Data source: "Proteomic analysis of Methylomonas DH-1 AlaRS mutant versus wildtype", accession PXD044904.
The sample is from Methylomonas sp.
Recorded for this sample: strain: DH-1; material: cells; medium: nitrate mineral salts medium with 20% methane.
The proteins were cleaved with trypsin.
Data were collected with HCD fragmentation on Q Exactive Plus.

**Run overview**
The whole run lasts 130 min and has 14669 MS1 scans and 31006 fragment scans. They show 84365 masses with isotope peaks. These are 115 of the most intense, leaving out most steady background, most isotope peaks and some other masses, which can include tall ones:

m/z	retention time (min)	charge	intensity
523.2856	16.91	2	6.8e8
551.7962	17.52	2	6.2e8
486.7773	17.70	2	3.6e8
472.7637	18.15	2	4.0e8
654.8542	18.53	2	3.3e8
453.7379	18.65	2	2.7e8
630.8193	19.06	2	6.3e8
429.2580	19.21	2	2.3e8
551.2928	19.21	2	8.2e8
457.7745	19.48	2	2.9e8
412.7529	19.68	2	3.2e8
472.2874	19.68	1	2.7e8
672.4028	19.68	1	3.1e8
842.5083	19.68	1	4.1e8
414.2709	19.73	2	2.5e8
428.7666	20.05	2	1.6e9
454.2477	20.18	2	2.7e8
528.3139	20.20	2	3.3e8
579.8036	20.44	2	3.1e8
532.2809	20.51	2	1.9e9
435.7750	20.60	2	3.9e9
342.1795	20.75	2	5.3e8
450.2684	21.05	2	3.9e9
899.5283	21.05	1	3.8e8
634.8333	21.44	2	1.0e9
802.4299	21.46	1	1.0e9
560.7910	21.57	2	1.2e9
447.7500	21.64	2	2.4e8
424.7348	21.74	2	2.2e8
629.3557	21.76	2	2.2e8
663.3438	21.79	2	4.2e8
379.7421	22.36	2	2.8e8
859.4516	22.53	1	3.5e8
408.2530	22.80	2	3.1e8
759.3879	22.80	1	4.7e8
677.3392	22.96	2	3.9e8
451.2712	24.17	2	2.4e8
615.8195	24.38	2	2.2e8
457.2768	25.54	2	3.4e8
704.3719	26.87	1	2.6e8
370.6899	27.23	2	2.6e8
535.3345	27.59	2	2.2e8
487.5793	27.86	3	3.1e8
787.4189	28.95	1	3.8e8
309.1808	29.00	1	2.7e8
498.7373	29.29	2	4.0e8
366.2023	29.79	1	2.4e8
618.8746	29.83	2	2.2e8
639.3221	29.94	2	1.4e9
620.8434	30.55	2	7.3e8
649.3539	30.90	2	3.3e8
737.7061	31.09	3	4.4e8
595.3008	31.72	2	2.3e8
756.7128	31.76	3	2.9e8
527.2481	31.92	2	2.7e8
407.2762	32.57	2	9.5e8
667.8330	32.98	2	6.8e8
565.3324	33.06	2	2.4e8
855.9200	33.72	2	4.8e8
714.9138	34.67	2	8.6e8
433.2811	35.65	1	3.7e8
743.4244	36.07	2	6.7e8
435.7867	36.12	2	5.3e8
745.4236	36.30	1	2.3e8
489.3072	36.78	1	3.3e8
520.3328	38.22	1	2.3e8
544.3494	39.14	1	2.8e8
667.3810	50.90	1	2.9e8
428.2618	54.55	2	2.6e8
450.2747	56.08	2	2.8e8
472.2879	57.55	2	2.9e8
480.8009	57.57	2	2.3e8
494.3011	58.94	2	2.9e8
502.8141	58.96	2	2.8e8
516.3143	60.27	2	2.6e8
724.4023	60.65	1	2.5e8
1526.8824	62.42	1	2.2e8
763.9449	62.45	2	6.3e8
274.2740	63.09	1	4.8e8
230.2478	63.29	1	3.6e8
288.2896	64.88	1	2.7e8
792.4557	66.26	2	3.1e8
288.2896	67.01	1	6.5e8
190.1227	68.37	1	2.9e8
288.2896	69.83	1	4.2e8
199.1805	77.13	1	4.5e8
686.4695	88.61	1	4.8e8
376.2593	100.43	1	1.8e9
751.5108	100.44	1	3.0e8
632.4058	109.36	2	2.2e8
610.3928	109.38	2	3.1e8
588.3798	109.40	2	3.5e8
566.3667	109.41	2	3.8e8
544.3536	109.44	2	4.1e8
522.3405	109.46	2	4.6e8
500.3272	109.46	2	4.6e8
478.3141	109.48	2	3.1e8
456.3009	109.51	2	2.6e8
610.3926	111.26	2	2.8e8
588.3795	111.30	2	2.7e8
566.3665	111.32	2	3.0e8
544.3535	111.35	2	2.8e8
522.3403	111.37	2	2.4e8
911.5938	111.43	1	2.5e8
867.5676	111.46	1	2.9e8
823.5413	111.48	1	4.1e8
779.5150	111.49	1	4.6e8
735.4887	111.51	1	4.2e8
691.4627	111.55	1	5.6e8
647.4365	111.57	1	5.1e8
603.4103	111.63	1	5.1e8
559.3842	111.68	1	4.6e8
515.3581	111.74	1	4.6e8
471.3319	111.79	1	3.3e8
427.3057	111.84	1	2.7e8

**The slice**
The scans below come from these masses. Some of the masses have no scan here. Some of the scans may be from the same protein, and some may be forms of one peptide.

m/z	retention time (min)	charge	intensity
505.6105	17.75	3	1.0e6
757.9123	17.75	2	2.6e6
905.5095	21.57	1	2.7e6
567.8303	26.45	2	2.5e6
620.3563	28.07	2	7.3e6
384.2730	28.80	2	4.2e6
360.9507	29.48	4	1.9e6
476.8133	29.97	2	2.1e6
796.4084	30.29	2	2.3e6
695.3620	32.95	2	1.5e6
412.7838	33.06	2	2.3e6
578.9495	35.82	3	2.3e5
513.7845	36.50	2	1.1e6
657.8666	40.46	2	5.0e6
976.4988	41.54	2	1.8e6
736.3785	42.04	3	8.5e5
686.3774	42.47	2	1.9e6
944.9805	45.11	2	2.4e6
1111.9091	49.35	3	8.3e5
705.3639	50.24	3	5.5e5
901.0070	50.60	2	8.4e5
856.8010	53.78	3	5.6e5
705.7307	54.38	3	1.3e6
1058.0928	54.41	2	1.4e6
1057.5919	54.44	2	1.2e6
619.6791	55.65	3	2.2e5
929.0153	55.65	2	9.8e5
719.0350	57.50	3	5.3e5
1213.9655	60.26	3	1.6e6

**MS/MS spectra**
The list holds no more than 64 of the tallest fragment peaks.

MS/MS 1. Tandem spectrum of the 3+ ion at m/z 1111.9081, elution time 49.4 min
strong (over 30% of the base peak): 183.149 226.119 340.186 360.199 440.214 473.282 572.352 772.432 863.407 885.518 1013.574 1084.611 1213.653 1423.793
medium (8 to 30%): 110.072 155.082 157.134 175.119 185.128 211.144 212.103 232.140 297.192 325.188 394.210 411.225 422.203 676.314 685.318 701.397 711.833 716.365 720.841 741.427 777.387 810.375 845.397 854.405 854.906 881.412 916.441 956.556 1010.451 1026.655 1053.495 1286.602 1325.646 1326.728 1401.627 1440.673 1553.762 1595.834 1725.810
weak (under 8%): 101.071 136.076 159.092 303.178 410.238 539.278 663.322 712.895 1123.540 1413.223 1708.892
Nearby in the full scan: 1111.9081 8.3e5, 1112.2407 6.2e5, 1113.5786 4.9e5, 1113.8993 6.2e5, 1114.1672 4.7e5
Peptide: LAPGAVDYLEAHGTGTALGDPIEAGALAEVLGAGR selected as M+1
Reliability: 98%
From: Amino acid adenylation domain-containing protein (A1356_02510, A0AA91D9R0, Methylomonas koyamae)
Ions assigned: Imm-H (110.072), Imm-Y (136.076), internal-PG (155.082), a2 (157.134), y1 (175.119), internal-PI-CO (183.149), b2 (185.128), internal-PI (211.144), internal-APG (226.119), y2 (232.140), y3 (303.178), internal-PGAV (325.188), internal-PIE (340.186), y4 (360.199), b5 (410.238), internal-PIEA (411.225), internal-PGAVD (440.214), y5 (473.282), y6 (572.352), y7 (701.397), y8 (772.432), b16^2 (777.387), y9 (885.518), y10 (956.556), y11 (1013.574), y12 (1084.611), y13 (1213.653), y14 (1326.728), y15 (1423.793), b16 (1553.762), y17 (1595.834)

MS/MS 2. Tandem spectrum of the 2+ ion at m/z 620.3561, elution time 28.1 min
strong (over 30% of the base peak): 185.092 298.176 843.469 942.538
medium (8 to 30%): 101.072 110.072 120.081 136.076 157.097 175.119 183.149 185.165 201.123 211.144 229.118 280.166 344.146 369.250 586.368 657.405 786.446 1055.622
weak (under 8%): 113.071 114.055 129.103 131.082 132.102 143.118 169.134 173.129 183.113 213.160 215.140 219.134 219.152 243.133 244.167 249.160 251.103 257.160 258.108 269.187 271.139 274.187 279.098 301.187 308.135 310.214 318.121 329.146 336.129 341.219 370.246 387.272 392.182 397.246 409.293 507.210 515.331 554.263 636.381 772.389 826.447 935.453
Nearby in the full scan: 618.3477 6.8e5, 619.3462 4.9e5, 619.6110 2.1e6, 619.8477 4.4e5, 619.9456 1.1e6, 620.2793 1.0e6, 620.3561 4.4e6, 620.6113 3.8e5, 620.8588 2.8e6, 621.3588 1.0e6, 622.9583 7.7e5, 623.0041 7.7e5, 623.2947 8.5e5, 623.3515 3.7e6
Peptide: SPLVGEAAQLVR
Reliability: 99%
From: Amino acid adenylation domain-containing protein (A1356_02510, A0AA91D9R0, Methylomonas koyamae)
Ions assigned: Imm-Q (101.072), a2 (157.097), y1 (175.119), internal-PL-CO (183.149), b2 (185.092), internal-LV-CO (185.165), internal-PL (211.144), internal-LV (213.160), y2-NH3 (257.160), internal-GEA (258.108), internal-AAQ (271.139), y2 (274.187), b3-H2O (280.166), b3 (298.176), internal-PLV (310.214), internal-GEAA (329.146), internal-QLV (341.219), a4 (369.250), y3-NH3 (370.246), y3 (387.272), b4 (397.246), y4 (515.331), y5 (586.368), y6 (657.405), y7 (786.446), y8-NH3 (826.447), y8 (843.469), y9 (942.538), y10 (1055.622)

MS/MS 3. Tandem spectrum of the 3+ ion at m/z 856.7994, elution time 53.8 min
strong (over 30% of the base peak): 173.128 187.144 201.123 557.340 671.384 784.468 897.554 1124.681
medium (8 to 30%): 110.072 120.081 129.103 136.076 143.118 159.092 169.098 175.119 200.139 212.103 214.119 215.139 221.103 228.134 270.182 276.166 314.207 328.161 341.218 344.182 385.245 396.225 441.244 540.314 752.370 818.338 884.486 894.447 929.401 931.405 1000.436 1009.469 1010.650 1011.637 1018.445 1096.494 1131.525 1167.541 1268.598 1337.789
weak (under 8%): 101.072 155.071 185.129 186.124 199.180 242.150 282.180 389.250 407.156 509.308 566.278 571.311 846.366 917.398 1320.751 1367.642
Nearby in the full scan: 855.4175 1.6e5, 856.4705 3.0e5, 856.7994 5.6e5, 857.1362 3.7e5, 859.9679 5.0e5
Peptide: SLLAGEC[+57.0215]DTALVGGVNLLLNPALTR selected as M+1
Reliability: 99%
From: Amino acid adenylation domain-containing protein (A1356_02510, A0AA91D9R0, Methylomonas koyamae)
Ions assigned: internal-PA (169.098), a2 (173.128), y1 (175.119), internal-LA (185.129), y3-H2O^2 (186.124), internal-LT-CO (187.144), internal-NL-CO (200.139), b2 (201.123), internal-NP (212.103), internal-VN (214.119), internal-LT (215.139), internal-NL (228.134), internal-LAG (242.150), internal-LVG (270.182), y2 (276.166), internal-PAL (282.180), b3 (314.207), internal-GGVN (328.161), internal-NLL (341.218), b4 (385.245), y3 (389.250), internal-LNPA (396.225), y5-NH3 (540.314), y5 (557.340), b6 (571.311), y6 (671.384), y7 (784.468), b8 (846.366), y8 (897.554), b9-H2O (929.401), b10-H2O (1000.436), b10 (1018.445), y10 (1124.681), b11 (1131.525), y13-NH3 (1320.751), y13 (1337.789)

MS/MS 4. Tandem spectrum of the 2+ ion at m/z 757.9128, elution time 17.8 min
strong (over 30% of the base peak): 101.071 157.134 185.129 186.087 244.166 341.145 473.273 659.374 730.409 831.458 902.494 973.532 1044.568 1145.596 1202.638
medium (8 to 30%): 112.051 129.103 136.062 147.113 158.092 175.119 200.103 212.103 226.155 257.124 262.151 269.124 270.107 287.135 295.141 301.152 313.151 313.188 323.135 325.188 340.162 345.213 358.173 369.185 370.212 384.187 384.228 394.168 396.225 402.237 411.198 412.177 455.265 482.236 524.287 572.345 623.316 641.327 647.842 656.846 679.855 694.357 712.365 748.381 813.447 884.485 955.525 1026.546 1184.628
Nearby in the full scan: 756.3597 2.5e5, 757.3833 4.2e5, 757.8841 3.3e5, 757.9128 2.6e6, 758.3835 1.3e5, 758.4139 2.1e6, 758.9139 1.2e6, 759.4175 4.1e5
Peptide: LAQGTAAATASVAGTPK
Reliability: 99%
From: Amino acid adenylation domain-containing protein (A1356_02510, A0AA91D9R0, Methylomonas koyamae)
Ions assigned: Imm-Q (101.071), y1-H2O (129.103), y1 (147.113), a2 (157.134), internal-QG-CO (158.092), b2 (185.129), internal-QG (186.087), internal-AQ (200.103), y2-H2O (226.155), y2 (244.166), internal-AQG (257.124), internal-QGT-H2O (269.124), internal-QGT (287.135), internal-GTAA (301.152), b3 (313.188), y3 (345.213), internal-AQGT (358.173), b4 (370.212), y4-H2O (384.228), y4 (402.237), y5-H2O (455.265), y5 (473.273), b6-H2O (524.287), y6 (572.345), y15-H2O^2 (656.846), y7 (659.374), y8 (730.409), y9-H2O (813.447), y9 (831.458), y10-H2O (884.485), y10 (902.494), y11-H2O (955.525), y11 (973.532), y12 (1044.568), y14-H2O (1184.628), y14 (1202.638)

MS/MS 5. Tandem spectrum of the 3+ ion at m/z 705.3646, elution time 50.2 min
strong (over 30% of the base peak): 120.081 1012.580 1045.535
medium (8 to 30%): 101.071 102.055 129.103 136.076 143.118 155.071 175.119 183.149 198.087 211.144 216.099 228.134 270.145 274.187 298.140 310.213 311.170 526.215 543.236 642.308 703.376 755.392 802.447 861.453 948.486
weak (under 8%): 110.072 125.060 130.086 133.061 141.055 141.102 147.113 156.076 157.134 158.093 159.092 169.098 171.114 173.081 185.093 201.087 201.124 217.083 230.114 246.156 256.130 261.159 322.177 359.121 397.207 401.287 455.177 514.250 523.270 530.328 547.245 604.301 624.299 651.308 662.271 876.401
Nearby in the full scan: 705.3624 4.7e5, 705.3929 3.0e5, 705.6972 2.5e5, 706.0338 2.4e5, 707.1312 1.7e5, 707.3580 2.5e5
Peptide: QDDIAVINTVPSAMEEILR
Reliability: 99%
From: a variant or close relative of Amino acid adenylation domain-containing protein (A1356_02510, A0AA91D9R0, Methylomonas koyamae)
Ions assigned: a1 (101.071), Imm-E (102.055), y1-NH3 (158.093), y1 (175.119), a2 (216.099), internal-PSA (256.130), b3 (359.121), y3 (401.287), b4-NH3 (455.177), y9^2 (523.270), b5-NH3 (526.215), y4 (530.328), b5 (543.236), b6-H2O (624.299), b6 (642.308), b7 (755.392), y7 (861.453), y8 (948.486), y9 (1045.535)

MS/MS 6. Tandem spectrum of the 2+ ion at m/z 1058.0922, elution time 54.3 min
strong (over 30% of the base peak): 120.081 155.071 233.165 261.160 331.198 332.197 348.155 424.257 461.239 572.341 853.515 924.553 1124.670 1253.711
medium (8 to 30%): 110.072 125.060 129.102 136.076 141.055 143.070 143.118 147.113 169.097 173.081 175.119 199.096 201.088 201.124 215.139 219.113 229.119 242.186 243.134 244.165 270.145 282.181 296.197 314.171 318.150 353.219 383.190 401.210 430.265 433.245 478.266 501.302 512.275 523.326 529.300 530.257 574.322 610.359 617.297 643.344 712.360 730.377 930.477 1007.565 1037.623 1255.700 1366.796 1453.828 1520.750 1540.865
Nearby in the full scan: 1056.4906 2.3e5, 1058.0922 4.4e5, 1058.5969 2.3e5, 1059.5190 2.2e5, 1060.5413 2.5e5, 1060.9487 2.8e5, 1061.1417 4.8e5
Peptide: LFAELSSIESLAPAIAAVSPK selected as M+1
Reliability: 99%
From: Amino acid adenylation domain-containing protein (A1356_02510, A0AA91D9R0, Methylomonas koyamae)
Ions assigned: Imm-F (120.081), y1-H2O (129.102), y1 (147.113), internal-AP (169.097), internal-AE (201.088), internal-LS (201.124), internal-EL-CO (215.139), internal-FA (219.113), a2 (233.165), internal-EL (243.134), y2 (244.165), b2 (261.160), internal-LAP (282.181), y3-NH3 (314.171), y3 (331.198), b3 (332.197), internal-FAE (348.155), internal-LAPA (353.219), internal-PAIAA (424.257), y4 (430.265), a4 (433.245), b4 (461.239), y5 (501.302), internal-PAIAAV (523.326), y6 (572.341), b5 (574.322), b6-H2O (643.344), b7-H2O (730.377), y9 (853.515), y10 (924.553), y12 (1124.670), y13 (1253.711), y14 (1366.796), y15 (1453.828), y16 (1540.865)

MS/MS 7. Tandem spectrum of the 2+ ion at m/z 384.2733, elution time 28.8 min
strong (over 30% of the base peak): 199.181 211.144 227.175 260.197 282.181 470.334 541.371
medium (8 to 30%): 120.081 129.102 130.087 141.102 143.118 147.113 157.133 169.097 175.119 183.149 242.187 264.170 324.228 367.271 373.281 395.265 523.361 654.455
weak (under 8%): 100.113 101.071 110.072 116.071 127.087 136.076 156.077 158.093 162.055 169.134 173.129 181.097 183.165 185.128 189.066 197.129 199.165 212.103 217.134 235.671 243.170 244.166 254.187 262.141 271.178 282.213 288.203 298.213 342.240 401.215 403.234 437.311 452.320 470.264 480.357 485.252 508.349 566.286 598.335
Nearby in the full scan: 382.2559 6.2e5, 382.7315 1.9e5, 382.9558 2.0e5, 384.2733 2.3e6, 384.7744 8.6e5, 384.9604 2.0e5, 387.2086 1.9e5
Peptide: LLAPLLK
Reliability: 90%
Next best: ILAPLLK, 10%
From: Amino acid adenylation domain-containing protein (A1356_02510, A0AA91D9R0, Methylomonas koyamae)
Ions assigned, assuming the first: y1-H2O (129.102), y1-NH3 (130.087), internal-AP-CO (141.102), y1 (147.113), internal-LA-CO (157.133), internal-AP (169.097), internal-PL-CO (183.149), internal-LA (185.128), a2 (199.181), internal-PL (211.144), b2 (227.175), y4^2 (235.671), y2-H2O (242.187), y2-NH3 (243.170), y2 (260.197), internal-LAP (282.181), b3 (298.213), internal-PLL (324.228), a4 (367.271), y3 (373.281), b4 (395.265), y4-H2O (452.320), y4 (470.334), a5 (480.357), b5 (508.349), y5 (541.371), y6 (654.455)

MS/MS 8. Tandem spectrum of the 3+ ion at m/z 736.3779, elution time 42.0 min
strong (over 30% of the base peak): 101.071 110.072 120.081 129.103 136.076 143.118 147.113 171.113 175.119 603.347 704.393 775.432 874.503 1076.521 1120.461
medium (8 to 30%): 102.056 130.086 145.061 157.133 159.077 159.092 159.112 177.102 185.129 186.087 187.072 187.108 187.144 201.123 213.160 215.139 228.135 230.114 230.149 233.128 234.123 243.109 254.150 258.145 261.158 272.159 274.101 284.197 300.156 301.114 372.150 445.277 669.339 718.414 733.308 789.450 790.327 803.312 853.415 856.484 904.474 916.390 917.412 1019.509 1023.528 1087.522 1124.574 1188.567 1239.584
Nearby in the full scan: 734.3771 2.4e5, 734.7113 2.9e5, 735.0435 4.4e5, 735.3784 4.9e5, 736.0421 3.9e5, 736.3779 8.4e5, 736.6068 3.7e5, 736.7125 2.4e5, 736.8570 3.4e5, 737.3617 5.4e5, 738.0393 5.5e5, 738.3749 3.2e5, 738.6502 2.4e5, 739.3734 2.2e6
Peptide: SVAQDAIVLAYGDDASLETIR
Reliability: 90%
From: Amino acid adenylation domain-containing protein (A1356_02510, A0AA91D9R0, Methylomonas koyamae)
Ions assigned: Imm-Q (101.071), Imm-E (102.056), Imm-Y (136.076), a2 (159.112), y1 (175.119), b2 (187.108), a3 (230.149), internal-ASL-H2O (254.150), b3 (258.145), internal-ASL (272.159), internal-AIV (284.197), internal-DAI (300.156), y6 (718.414), y7 (789.450), y8 (904.474), y9 (1019.509), y10 (1076.521), y11 (1239.584)
Likely interfering peptide: SGETEDTTIADLVVATGTGQIK, charge 3, m/z 736.04; its peaks: b2 (145.061), y1 (147.113), b3 (274.101), y4 (445.277), y6 (603.347), y7 (704.393), y8 (775.432), y9 (874.503), b11 (1120.461)

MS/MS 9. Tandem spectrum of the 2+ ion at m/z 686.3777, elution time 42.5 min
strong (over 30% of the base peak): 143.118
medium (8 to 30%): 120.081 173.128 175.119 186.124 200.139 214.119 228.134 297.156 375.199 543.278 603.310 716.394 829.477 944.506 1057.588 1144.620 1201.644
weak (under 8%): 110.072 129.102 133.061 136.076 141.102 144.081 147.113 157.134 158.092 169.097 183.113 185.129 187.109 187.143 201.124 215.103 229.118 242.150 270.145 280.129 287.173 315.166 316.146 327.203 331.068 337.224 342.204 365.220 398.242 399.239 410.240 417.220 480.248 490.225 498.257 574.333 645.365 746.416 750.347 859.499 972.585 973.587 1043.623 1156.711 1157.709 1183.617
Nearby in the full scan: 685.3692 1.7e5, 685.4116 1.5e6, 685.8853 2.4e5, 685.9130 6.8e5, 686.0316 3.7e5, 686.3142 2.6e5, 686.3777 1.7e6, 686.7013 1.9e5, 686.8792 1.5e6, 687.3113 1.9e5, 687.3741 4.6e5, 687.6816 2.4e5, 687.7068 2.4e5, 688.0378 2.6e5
Peptide: [+57.0215]-LGSIDLLLDAER
Reliability: 85%
Next best: other, 15%
From: a variant or close relative of Amino acid adenylation domain-containing protein (A1356_02510, A0AA91D9R0, Methylomonas koyamae)
Ions assigned: a1 (143.118), y1-NH3 (158.092), internal-SI-CO (173.128), y1 (175.119), internal-SI-H2O (183.113), a2 (200.139), internal-SI (201.124), b2 (228.134), internal-ID (229.118), a3 (287.173), b3-H2O (297.156), b3 (315.166), internal-IDL (342.204), y3 (375.199), b4-H2O (410.240), y4 (490.225), b5 (543.278), y5 (603.310), y6 (716.394), y7 (829.477), y8 (944.506), y9 (1057.588), y10 (1144.620), y11 (1201.644)

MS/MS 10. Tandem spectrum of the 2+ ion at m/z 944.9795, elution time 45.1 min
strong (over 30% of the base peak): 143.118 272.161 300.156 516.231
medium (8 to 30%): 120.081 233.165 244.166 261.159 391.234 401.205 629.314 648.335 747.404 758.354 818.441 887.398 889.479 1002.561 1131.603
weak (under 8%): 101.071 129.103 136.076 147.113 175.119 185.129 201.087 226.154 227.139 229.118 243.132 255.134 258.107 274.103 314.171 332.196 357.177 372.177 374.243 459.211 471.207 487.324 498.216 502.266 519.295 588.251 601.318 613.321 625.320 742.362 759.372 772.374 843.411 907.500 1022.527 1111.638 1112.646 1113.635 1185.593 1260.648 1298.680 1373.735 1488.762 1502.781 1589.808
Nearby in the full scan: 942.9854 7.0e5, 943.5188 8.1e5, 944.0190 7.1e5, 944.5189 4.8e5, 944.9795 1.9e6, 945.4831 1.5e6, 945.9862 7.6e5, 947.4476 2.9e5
Peptide: TGDLGFLYDGQLYITGR
Reliability: 90%
From: Amino acid adenylation domain-containing protein (A1356_02510, A0AA91D9R0, Methylomonas koyamae)
Ions assigned: Imm-Q (101.071), Imm-F (120.081), Imm-Y (136.076), y1 (175.119), b3 (274.103), y8-H2O (889.479), y8 (907.500), y9 (1022.527), y10 (1185.593), y11 (1298.680), y13 (1502.781)

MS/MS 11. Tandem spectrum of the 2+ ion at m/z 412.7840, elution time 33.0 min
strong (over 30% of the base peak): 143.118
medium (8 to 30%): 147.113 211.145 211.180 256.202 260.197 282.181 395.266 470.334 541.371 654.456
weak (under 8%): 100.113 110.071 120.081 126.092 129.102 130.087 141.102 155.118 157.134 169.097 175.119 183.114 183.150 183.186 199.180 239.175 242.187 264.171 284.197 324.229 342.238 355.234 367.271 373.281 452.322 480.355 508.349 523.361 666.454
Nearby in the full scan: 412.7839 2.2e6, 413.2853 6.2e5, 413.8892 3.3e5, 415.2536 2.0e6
Peptide: GILAPLLK
Reliability: 99%
From: a variant or close relative of Amino acid adenylation domain-containing protein (A1356_02510, A0AA91D9R0, Methylomonas koyamae)
Ions assigned: y1-H2O (129.102), y1-NH3 (130.087), internal-AP-CO (141.102), a2 (143.118), y1 (147.113), internal-AP (169.097), internal-PL-CO (183.150), internal-PL (211.145), y2-H2O (242.187), a3 (256.202), y2 (260.197), internal-LAP (282.181), b3 (284.197), internal-PLL (324.229), b4 (355.234), y3 (373.281), internal-ILAP (395.266), y4-H2O (452.322), y4 (470.334), y5 (541.371), y6 (654.456)

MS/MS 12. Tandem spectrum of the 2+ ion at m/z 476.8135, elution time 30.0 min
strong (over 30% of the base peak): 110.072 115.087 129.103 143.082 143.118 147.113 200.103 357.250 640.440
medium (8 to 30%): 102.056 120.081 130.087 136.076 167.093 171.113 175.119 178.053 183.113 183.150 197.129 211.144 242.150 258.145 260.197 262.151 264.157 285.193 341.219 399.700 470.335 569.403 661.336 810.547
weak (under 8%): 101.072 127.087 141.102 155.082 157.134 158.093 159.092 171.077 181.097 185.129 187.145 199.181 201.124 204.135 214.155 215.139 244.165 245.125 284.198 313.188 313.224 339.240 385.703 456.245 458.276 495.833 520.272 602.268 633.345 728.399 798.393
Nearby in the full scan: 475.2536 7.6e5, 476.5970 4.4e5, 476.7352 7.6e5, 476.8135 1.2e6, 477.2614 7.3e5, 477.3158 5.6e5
Peptide: AAGIAVLPLK
Reliability: 99%
From: Amino acid adenylation domain-containing protein (A1356_02510, A0AA91D9R0, Methylomonas koyamae)
Ions assigned: a2 (115.087), y1-H2O (129.103), y1-NH3 (130.087), b2 (143.082), y1 (147.113), b3 (200.103), internal-AGI (242.150), y2 (260.197), internal-IAV (284.198), a4 (285.193), b4 (313.188), y3-H2O (339.240), internal-GIAV (341.219), y3 (357.250), y4 (470.335), y5 (569.403), y6 (640.440), y8 (810.547)

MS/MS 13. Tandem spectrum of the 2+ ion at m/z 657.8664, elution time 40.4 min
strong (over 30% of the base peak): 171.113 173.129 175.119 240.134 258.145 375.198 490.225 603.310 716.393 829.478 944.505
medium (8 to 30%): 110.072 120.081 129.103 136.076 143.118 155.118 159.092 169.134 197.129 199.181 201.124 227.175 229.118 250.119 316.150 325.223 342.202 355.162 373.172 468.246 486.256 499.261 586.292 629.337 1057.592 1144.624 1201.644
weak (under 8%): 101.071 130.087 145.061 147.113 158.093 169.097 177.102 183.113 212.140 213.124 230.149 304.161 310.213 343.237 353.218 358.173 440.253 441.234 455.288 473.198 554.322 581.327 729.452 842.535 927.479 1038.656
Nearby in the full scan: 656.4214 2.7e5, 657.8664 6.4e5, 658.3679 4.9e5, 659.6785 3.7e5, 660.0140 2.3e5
Against scan 9, this peptide measures about 57.02 Da lighter. Shared peaks include that scan's y4, y5, y6, y7, y8, y9, y10 and y11. Moved by the same mass: scan 9's b2 to 171.113, b3 to 258.145, b5 to 486.256.
Peptide: LGSIDLLLDAER
Reliability: 99%
From: a variant or close relative of Amino acid adenylation domain-containing protein (A1356_02510, A0AA91D9R0, Methylomonas koyamae)
Ions assigned: a2 (143.118), internal-GS (145.061), y1-NH3 (158.093), b2 (171.113), internal-SI-CO (173.129), y1 (175.119), internal-SI-H2O (183.113), internal-LL-CO (199.181), internal-SI (201.124), internal-LL (227.175), internal-ID (229.118), a3 (230.149), b3-H2O (240.134), b3 (258.145), y2 (304.161), internal-SID (316.150), internal-IDL (342.202), b4-H2O (353.218), y3-NH3 (358.173), internal-GSID (373.172), y3 (375.198), internal-IDLL (455.288), b5-H2O (468.246), y4-NH3 (473.198), b5 (486.256), y4 (490.225), b6-H2O (581.327), y5 (603.310), y6 (716.393), y7 (829.478), y8-NH3 (927.479), y8 (944.505), y9 (1057.592), y10 (1144.624), y11 (1201.644)

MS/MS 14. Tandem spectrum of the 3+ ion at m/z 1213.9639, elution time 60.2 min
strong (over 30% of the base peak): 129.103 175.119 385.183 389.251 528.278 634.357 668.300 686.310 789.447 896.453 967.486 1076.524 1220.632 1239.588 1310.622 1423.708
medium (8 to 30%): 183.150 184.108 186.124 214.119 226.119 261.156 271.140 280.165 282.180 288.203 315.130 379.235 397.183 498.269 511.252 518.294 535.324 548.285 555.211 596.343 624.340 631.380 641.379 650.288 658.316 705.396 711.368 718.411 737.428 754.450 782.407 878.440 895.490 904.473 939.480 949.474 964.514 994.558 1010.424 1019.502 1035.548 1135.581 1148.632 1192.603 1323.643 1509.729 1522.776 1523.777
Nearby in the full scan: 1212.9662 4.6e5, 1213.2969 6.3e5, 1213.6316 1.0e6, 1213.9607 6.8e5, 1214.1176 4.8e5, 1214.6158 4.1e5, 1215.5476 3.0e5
Peptide: AGGEGGSGLPIAPGVPLSVAQDAIVLAYGDDASLETIR selected as M+3
Reliability: 95%
From: Amino acid adenylation domain-containing protein (A1356_02510, A0AA91D9R0, Methylomonas koyamae)
Ions assigned: y1 (175.119), y3-H2O^2 (186.124), internal-APG (226.119), internal-PIA (282.180), y2 (288.203), b4 (315.130), internal-PIAP (379.235), y3 (389.251), y4 (518.294), internal-PIAPGV (535.324), b8-H2O (555.211), internal-PLSVAQ (596.343), y5 (631.380), a9 (658.316), b9-H2O (668.300), b9 (686.310), y6 (718.411), y7 (789.447), b11-H2O (878.440), b11 (896.453), y8 (904.473), b12-H2O (949.474), b12 (967.486), y9 (1019.502), y10 (1076.524), b15 (1220.632), y11 (1239.588), y12 (1310.622), y13 (1423.708), y14 (1522.776), y14 isotope (1523.777)

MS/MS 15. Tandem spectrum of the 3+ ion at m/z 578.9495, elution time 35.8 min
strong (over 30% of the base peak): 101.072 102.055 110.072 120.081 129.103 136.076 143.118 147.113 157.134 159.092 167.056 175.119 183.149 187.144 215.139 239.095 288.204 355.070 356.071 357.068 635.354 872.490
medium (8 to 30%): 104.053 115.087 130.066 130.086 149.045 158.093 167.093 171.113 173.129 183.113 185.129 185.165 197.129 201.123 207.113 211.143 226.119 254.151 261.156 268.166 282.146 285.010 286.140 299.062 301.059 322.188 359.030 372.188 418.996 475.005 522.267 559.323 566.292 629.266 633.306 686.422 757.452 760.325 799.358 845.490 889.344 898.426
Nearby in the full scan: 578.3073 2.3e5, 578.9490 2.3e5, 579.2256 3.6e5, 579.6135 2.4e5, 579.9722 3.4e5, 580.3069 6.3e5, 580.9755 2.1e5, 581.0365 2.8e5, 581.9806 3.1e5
Peptide: AFHSADMEPILAEFR selected as M+1
Reliability: 99%
From: Amino acid adenylation domain-containing protein (A1356_02510, A0AA91D9R0, Methylomonas koyamae)
Ions assigned: Imm-E (102.055), Imm-M (104.053), Imm-H (110.072), Imm-F (120.081), y1-NH3 (158.093), y1 (175.119), y3^2 (226.119), y2 (322.188), y4 (522.267), b6 (629.266), b12-H2O^2 (633.306), y5 (635.354), y7 (845.490), b8 (889.344)

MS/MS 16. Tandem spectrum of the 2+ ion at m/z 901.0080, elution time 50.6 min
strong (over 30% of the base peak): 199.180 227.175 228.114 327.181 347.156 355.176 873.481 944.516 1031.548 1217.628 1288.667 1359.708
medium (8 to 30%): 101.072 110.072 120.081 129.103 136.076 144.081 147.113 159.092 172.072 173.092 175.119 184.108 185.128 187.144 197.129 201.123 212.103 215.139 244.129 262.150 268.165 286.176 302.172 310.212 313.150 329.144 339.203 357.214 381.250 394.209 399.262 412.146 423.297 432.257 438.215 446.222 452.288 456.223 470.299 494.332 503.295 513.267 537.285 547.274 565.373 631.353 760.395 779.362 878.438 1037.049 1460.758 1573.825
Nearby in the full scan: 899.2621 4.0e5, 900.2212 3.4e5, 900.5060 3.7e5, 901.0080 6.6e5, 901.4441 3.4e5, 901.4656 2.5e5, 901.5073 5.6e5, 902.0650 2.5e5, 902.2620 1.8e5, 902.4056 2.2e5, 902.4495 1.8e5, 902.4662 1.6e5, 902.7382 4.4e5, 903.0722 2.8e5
Peptide: LLLTAAWSALEQAGISR selected as M+1
Reliability: 99%
From: Amino acid adenylation domain-containing protein (A1356_02510, A0AA91D9R0, Methylomonas koyamae)
Ions assigned: Imm-Q (101.072), Imm-W (159.092), internal-TA (173.092), y1 (175.119), internal-AL (185.128), internal-LT-CO (187.144), internal-LT-H2O (197.129), a2 (199.180), internal-IS (201.123), internal-LT (215.139), b2 (227.175), internal-TAA (244.129), y2 (262.150), internal-LTA-H2O (268.165), internal-LTA (286.176), internal-EQA (329.144), internal-LTAA (357.214), internal-LLTA (399.262), b4-H2O (423.297), y4 (432.257), b5-H2O (494.332), y5 (503.295), b6-H2O (565.373), y6 (631.353), y7 (760.395), y8 (873.481), y9 (944.516), y10 (1031.548), y11 (1217.628), y12 (1288.667), y13 (1359.708), y14 (1460.758), y15 (1573.825)

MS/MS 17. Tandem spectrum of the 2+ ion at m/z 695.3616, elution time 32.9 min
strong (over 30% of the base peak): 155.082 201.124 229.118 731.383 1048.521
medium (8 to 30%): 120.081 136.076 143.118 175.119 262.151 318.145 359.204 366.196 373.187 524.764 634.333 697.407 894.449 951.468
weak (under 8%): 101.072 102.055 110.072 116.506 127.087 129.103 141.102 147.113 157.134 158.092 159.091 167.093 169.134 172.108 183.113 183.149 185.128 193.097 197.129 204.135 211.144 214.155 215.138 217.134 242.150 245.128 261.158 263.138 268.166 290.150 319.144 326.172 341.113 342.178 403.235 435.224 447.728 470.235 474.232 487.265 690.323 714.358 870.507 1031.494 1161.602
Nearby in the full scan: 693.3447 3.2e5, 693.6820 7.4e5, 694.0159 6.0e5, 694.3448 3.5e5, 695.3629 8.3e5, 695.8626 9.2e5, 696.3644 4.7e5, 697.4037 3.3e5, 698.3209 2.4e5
Peptide: VELPGYPFQPSR
Reliability: 99%
From: Amino acid adenylation domain-containing protein (A1356_02510, A0AA91D9R0, Methylomonas koyamae)
Ions assigned: Imm-Q (101.072), Imm-E (102.055), Imm-F (120.081), internal-PG-CO (127.087), Imm-Y (136.076), internal-PG (155.082), y1-NH3 (158.092), y1 (175.119), internal-LP-CO (183.149), a2 (201.124), internal-LP (211.144), b2 (229.118), y2-NH3 (245.128), y2 (262.151), internal-LPG (268.166), internal-PGY (318.145), y3-NH3 (342.178), y3 (359.204), y6^2 (366.196), internal-PFQ (373.187), y7^2 (447.728), y4-NH3 (470.235), y4 (487.265), y9^2 (524.764), y5 (634.333), internal-PGYPFQ (690.323), y6-NH3 (714.358), y6 (731.383), y7 (894.449), y8 (951.468), y9-NH3 (1031.494), y9 (1048.521), y10 (1161.602)

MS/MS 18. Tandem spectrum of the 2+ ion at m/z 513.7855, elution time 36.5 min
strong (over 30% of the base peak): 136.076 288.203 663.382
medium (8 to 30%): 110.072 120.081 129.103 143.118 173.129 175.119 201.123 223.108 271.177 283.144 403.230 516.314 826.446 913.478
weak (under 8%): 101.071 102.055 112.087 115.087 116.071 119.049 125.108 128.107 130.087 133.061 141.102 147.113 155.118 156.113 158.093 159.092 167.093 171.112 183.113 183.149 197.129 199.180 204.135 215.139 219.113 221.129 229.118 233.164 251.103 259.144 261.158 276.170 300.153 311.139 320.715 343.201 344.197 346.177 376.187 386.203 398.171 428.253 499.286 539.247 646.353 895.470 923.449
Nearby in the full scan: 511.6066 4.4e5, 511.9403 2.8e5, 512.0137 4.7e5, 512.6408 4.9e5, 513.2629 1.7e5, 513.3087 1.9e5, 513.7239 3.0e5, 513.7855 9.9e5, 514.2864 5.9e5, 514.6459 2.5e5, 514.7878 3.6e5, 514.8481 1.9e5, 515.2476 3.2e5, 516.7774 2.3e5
Peptide: LSYFLDLR
Reliability: 99%
From: Amino acid adenylation domain-containing protein (A1356_02510, A0AA91D9R0, Methylomonas koyamae)
Ions assigned: Imm-R-NH3 (112.087), Imm-F (120.081), Imm-Y (136.076), y1-NH3 (158.093), a2 (173.129), y1 (175.119), b2-H2O (183.113), b2 (201.123), internal-SY-CO (223.108), internal-LD (229.118), internal-FL-CO (233.164), internal-SY (251.103), internal-FL (261.158), y2-NH3 (271.177), internal-YF-CO (283.144), y2 (288.203), internal-YF (311.139), b3-H2O (346.177), internal-FLD (376.187), y3-NH3 (386.203), internal-SYF (398.171), y3 (403.230), y4-NH3 (499.286), y4 (516.314), internal-YFLD (539.247), y5-NH3 (646.353), y5 (663.382), y6 (826.446), y7-H2O (895.470), y7 (913.478)

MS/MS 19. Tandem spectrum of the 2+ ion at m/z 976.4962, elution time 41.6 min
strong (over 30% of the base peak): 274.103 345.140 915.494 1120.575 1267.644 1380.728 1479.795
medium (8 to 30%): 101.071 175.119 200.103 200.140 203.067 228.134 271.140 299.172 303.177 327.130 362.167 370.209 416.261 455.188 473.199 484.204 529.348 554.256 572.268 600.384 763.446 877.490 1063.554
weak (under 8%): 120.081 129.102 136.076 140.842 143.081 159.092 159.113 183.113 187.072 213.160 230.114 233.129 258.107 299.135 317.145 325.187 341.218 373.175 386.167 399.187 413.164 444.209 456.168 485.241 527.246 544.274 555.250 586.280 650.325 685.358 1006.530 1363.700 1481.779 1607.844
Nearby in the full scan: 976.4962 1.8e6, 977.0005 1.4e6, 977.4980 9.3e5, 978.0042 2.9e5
Peptide: SDAAQVLFGGENYALLQR
Reliability: 99%
From: a variant or close relative of Amino acid adenylation domain-containing protein (A1356_02510, A0AA91D9R0, Methylomonas koyamae)
Ions assigned: Imm-Q (101.071), Imm-F (120.081), Imm-Y (136.076), internal-AA (143.081), y1 (175.119), internal-DA (187.072), internal-AQ (200.103), internal-QV-CO (200.140), b2 (203.067), internal-VL (213.160), internal-QV (228.134), internal-DAA (258.107), internal-AAQ (271.140), b3 (274.103), internal-AQV (299.172), y2 (303.177), a4 (317.145), b4-H2O (327.130), internal-QVL (341.218), b4 (345.140), internal-AAQV (370.209), internal-DAAQ (386.167), y3 (416.261), b5-H2O (455.188), b5-NH3 (456.168), b5 (473.199), y4 (529.348), a6 (544.274), b6-H2O (554.256), b6 (572.268), y5 (600.384), b7 (685.358), y6 (763.446), y7 (877.490), y8 (1006.530), y9 (1063.554), y10 (1120.575), y11 (1267.644), y12-NH3 (1363.700), y12 (1380.728), y13 (1479.795), y14 (1607.844)

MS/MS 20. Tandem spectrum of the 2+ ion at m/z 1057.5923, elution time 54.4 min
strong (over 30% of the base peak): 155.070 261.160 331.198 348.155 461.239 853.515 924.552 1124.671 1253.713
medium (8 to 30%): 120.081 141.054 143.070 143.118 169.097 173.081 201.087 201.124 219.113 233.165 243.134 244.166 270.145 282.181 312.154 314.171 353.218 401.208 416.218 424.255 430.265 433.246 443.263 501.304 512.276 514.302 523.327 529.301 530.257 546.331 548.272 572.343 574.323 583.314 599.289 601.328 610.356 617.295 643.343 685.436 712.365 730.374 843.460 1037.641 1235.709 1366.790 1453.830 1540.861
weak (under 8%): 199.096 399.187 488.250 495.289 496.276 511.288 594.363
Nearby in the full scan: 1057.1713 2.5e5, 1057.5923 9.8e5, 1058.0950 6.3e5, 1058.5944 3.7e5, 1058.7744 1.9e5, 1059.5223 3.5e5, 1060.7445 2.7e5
Peptide: LFAELSSIESLAPAIAAVSPK
Reliability: 99%
From: Amino acid adenylation domain-containing protein (A1356_02510, A0AA91D9R0, Methylomonas koyamae)
Ions assigned: Imm-F (120.081), internal-AP (169.097), internal-AE (201.087), internal-LS (201.124), internal-FA (219.113), a2 (233.165), internal-EL (243.134), y2 (244.166), b2 (261.160), internal-LAP (282.181), y3-NH3 (314.171), y3 (331.198), internal-FAE (348.155), internal-LAPA (353.218), internal-PAIAA (424.255), y4 (430.265), a4 (433.246), b4 (461.239), y5 (501.304), internal-PAIAAV (523.327), a5 (546.331), y6 (572.343), b5 (574.323), b6-H2O (643.343), b7-H2O (730.374), b8-H2O (843.460), y9 (853.515), y10 (924.552), y11 (1037.641), y12 (1124.671), y13-H2O (1235.709), y13 (1253.713), y14 (1366.790), y15 (1453.830), y16 (1540.861)

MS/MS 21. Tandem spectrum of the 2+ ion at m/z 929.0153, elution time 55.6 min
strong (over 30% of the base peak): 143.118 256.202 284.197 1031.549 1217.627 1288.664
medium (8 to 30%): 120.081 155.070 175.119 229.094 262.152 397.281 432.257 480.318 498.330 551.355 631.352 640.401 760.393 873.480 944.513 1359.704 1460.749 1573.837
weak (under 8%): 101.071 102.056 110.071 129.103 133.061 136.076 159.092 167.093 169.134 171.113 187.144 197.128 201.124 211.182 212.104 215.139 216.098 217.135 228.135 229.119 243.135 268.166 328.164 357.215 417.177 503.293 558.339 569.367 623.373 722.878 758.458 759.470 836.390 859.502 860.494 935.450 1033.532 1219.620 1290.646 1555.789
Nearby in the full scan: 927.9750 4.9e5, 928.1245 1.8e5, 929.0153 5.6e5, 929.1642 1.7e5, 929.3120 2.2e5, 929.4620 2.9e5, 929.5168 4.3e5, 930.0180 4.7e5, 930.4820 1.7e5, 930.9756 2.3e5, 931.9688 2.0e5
Peptide: [+57.0215]-LLLTAAWSALEQAGISR
Reliability: 85%
Next best: other, 15%
From: Amino acid adenylation domain-containing protein (A1356_02510, A0AA91D9R0, Methylomonas koyamae)
Ions assigned: Imm-Q (101.071), Imm-E (102.056), a1 (143.118), Imm-W (159.092), b1 (171.113), y1 (175.119), internal-LT-CO (187.144), internal-LT-H2O (197.128), internal-IS (201.124), internal-LT (215.139), internal-LE (243.135), a2 (256.202), y2 (262.152), b2 (284.197), internal-LTAA (357.215), b3 (397.281), y4 (432.257), b4-H2O (480.318), b4 (498.330), y5 (503.293), b5-H2O (551.355), b5 (569.367), y6 (631.352), b6 (640.401), y7 (760.393), y8 (873.480), y9 (944.513), y10 (1031.549), y11 (1217.627), y12 (1288.664), y13 (1359.704), y14 (1460.749), y15 (1573.837)

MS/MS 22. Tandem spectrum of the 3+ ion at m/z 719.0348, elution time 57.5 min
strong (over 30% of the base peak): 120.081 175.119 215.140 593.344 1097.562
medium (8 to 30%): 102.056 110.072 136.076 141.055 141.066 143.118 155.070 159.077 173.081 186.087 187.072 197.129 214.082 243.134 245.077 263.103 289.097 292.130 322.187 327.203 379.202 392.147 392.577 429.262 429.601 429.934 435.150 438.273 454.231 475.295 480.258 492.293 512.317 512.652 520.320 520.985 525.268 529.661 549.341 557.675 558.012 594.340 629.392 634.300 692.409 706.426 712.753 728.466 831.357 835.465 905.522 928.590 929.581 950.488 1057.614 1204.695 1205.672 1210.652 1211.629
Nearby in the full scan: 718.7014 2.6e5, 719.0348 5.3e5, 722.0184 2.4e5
Peptide: EIASAAGC[+57.0215]ALIFDEIITGFR selected as M+1
Reliability: 99%
From: Amino acid adenylation domain-containing protein (A1356_02510, A0AA91D9R0, Methylomonas koyamae)
Ions assigned: a1 (102.056), Imm-F (120.081), internal-AS-H2O (141.066), internal-AS (159.077), y1 (175.119), a2 (215.140), b2 (243.134), internal-DE (245.077), internal-FD (263.103), internal-AGC[+57.0215] (289.097), y2 (322.187), y3 (379.202), internal-FDE (392.147), b5-H2O (454.231), y4 (480.258), b6-H2O (525.268), y5 (593.344), y6 (706.426), b9 (831.357), y7 (835.465), y8 (950.488), y9 (1097.562), y10 (1210.652)

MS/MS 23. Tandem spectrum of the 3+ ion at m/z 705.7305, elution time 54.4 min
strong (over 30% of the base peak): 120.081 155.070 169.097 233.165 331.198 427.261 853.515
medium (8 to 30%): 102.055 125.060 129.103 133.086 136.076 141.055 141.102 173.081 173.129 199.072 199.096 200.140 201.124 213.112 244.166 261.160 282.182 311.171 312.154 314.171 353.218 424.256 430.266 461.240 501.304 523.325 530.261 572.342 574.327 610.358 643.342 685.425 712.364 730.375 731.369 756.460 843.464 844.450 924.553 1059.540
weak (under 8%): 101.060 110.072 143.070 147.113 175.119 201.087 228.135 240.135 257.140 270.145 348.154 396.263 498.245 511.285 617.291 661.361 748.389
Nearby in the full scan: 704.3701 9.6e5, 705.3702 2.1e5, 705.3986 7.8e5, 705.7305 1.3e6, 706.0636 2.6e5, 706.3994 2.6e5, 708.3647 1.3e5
Peptide: LFAELSSIESLAPAIAAVSPK selected as M+1
Reliability: 99%
From: Amino acid adenylation domain-containing protein (A1356_02510, A0AA91D9R0, Methylomonas koyamae)
Ions assigned: Imm-E (102.055), Imm-F (120.081), y1-H2O (129.103), internal-AP-CO (141.102), y1 (147.113), internal-AP (169.097), internal-LS-CO (173.129), internal-AE (201.087), internal-LS (201.124), a2 (233.165), internal-APA (240.135), y2 (244.166), b2 (261.160), internal-LAP (282.182), y3-NH3 (314.171), y3 (331.198), internal-FAE (348.154), internal-LAPA (353.218), internal-PAIAA (424.256), y9^2 (427.261), y4 (430.266), b4 (461.240), y5 (501.304), internal-PAIAAV (523.325), y6 (572.342), b5 (574.327), b6-H2O (643.342), b6 (661.361), y7 (685.425), b7-H2O (730.375), b7 (748.389), y8 (756.460), b8-H2O (843.464), y9 (853.515), y10 (924.553), b10-H2O (1059.540)

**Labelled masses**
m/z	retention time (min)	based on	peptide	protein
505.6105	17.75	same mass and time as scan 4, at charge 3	LAQGTAAATASVAGTPK	Amino acid adenylation domain-containing protein (A0AA91D9R0)
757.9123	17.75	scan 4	LAQGTAAATASVAGTPK	Amino acid adenylation domain-containing protein (A0AA91D9R0)
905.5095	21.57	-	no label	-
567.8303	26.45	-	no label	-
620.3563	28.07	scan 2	SPLVGEAAQLVR	Amino acid adenylation domain-containing protein (A0AA91D9R0)
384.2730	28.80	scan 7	LLAPLLK	Amino acid adenylation domain-containing protein (A0AA91D9R0)
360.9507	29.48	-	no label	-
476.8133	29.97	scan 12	AAGIAVLPLK	Amino acid adenylation domain-containing protein (A0AA91D9R0)
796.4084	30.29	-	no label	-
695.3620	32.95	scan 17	VELPGYPFQPSR	Amino acid adenylation domain-containing protein (A0AA91D9R0)
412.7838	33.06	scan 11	GILAPLLK	a variant or close relative of Amino acid adenylation domain-containing protein (A0AA91D9R0)
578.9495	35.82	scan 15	AFHSADMEPILAEFR selected as M+1	Amino acid adenylation domain-containing protein (A0AA91D9R0)
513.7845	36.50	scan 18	LSYFLDLR	Amino acid adenylation domain-containing protein (A0AA91D9R0)
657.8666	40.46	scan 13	LGSIDLLLDAER	a variant or close relative of Amino acid adenylation domain-containing protein (A0AA91D9R0)
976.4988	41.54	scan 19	SDAAQVLFGGENYALLQR	a variant or close relative of Amino acid adenylation domain-containing protein (A0AA91D9R0)
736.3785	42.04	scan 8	SVAQDAIVLAYGDDASLETIR	Amino acid adenylation domain-containing protein (A0AA91D9R0)
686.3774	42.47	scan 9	[+57.0215]-LGSIDLLLDAER	a variant or close relative of Amino acid adenylation domain-containing protein (A0AA91D9R0)
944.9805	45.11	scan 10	TGDLGFLYDGQLYITGR	Amino acid adenylation domain-containing protein (A0AA91D9R0)
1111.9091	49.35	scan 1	LAPGAVDYLEAHGTGTALGDPIEAGALAEVLGAGR selected as M+1	Amino acid adenylation domain-containing protein (A0AA91D9R0)
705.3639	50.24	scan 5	QDDIAVINTVPSAMEEILR	a variant or close relative of Amino acid adenylation domain-containing protein (A0AA91D9R0)
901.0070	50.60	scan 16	LLLTAAWSALEQAGISR selected as M+1	Amino acid adenylation domain-containing protein (A0AA91D9R0)
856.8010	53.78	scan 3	SLLAGEC[+57.0215]DTALVGGVNLLLNPALTR selected as M+1	Amino acid adenylation domain-containing protein (A0AA91D9R0)
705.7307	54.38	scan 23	LFAELSSIESLAPAIAAVSPK selected as M+1	Amino acid adenylation domain-containing protein (A0AA91D9R0)
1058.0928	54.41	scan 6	LFAELSSIESLAPAIAAVSPK selected as M+1	Amino acid adenylation domain-containing protein (A0AA91D9R0)
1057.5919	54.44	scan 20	LFAELSSIESLAPAIAAVSPK	Amino acid adenylation domain-containing protein (A0AA91D9R0)
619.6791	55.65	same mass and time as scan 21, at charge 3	[+57.0215]-LLLTAAWSALEQAGISR	Amino acid adenylation domain-containing protein (A0AA91D9R0)
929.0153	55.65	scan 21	[+57.0215]-LLLTAAWSALEQAGISR	Amino acid adenylation domain-containing protein (A0AA91D9R0)
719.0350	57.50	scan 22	EIASAAGC[+57.0215]ALIFDEIITGFR selected as M+1	Amino acid adenylation domain-containing protein (A0AA91D9R0)
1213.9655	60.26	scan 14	AGGEGGSGLPIAPGVPLSVAQDAIVLAYGDDASLETIR selected as M+3	Amino acid adenylation domain-containing protein (A0AA91D9R0)

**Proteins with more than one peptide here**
- Scans 1, 2, 3, 4, 5, 6, 7, 8, 9, 10, 11, 12, 13, 14, 15, 16, 17, 18, 19, 20, 21, 22 and 23: 19 peptides of Amino acid adenylation domain-containing protein (A1356_02510, A0AA91D9R0, Methylomonas koyamae) or of its close relatives.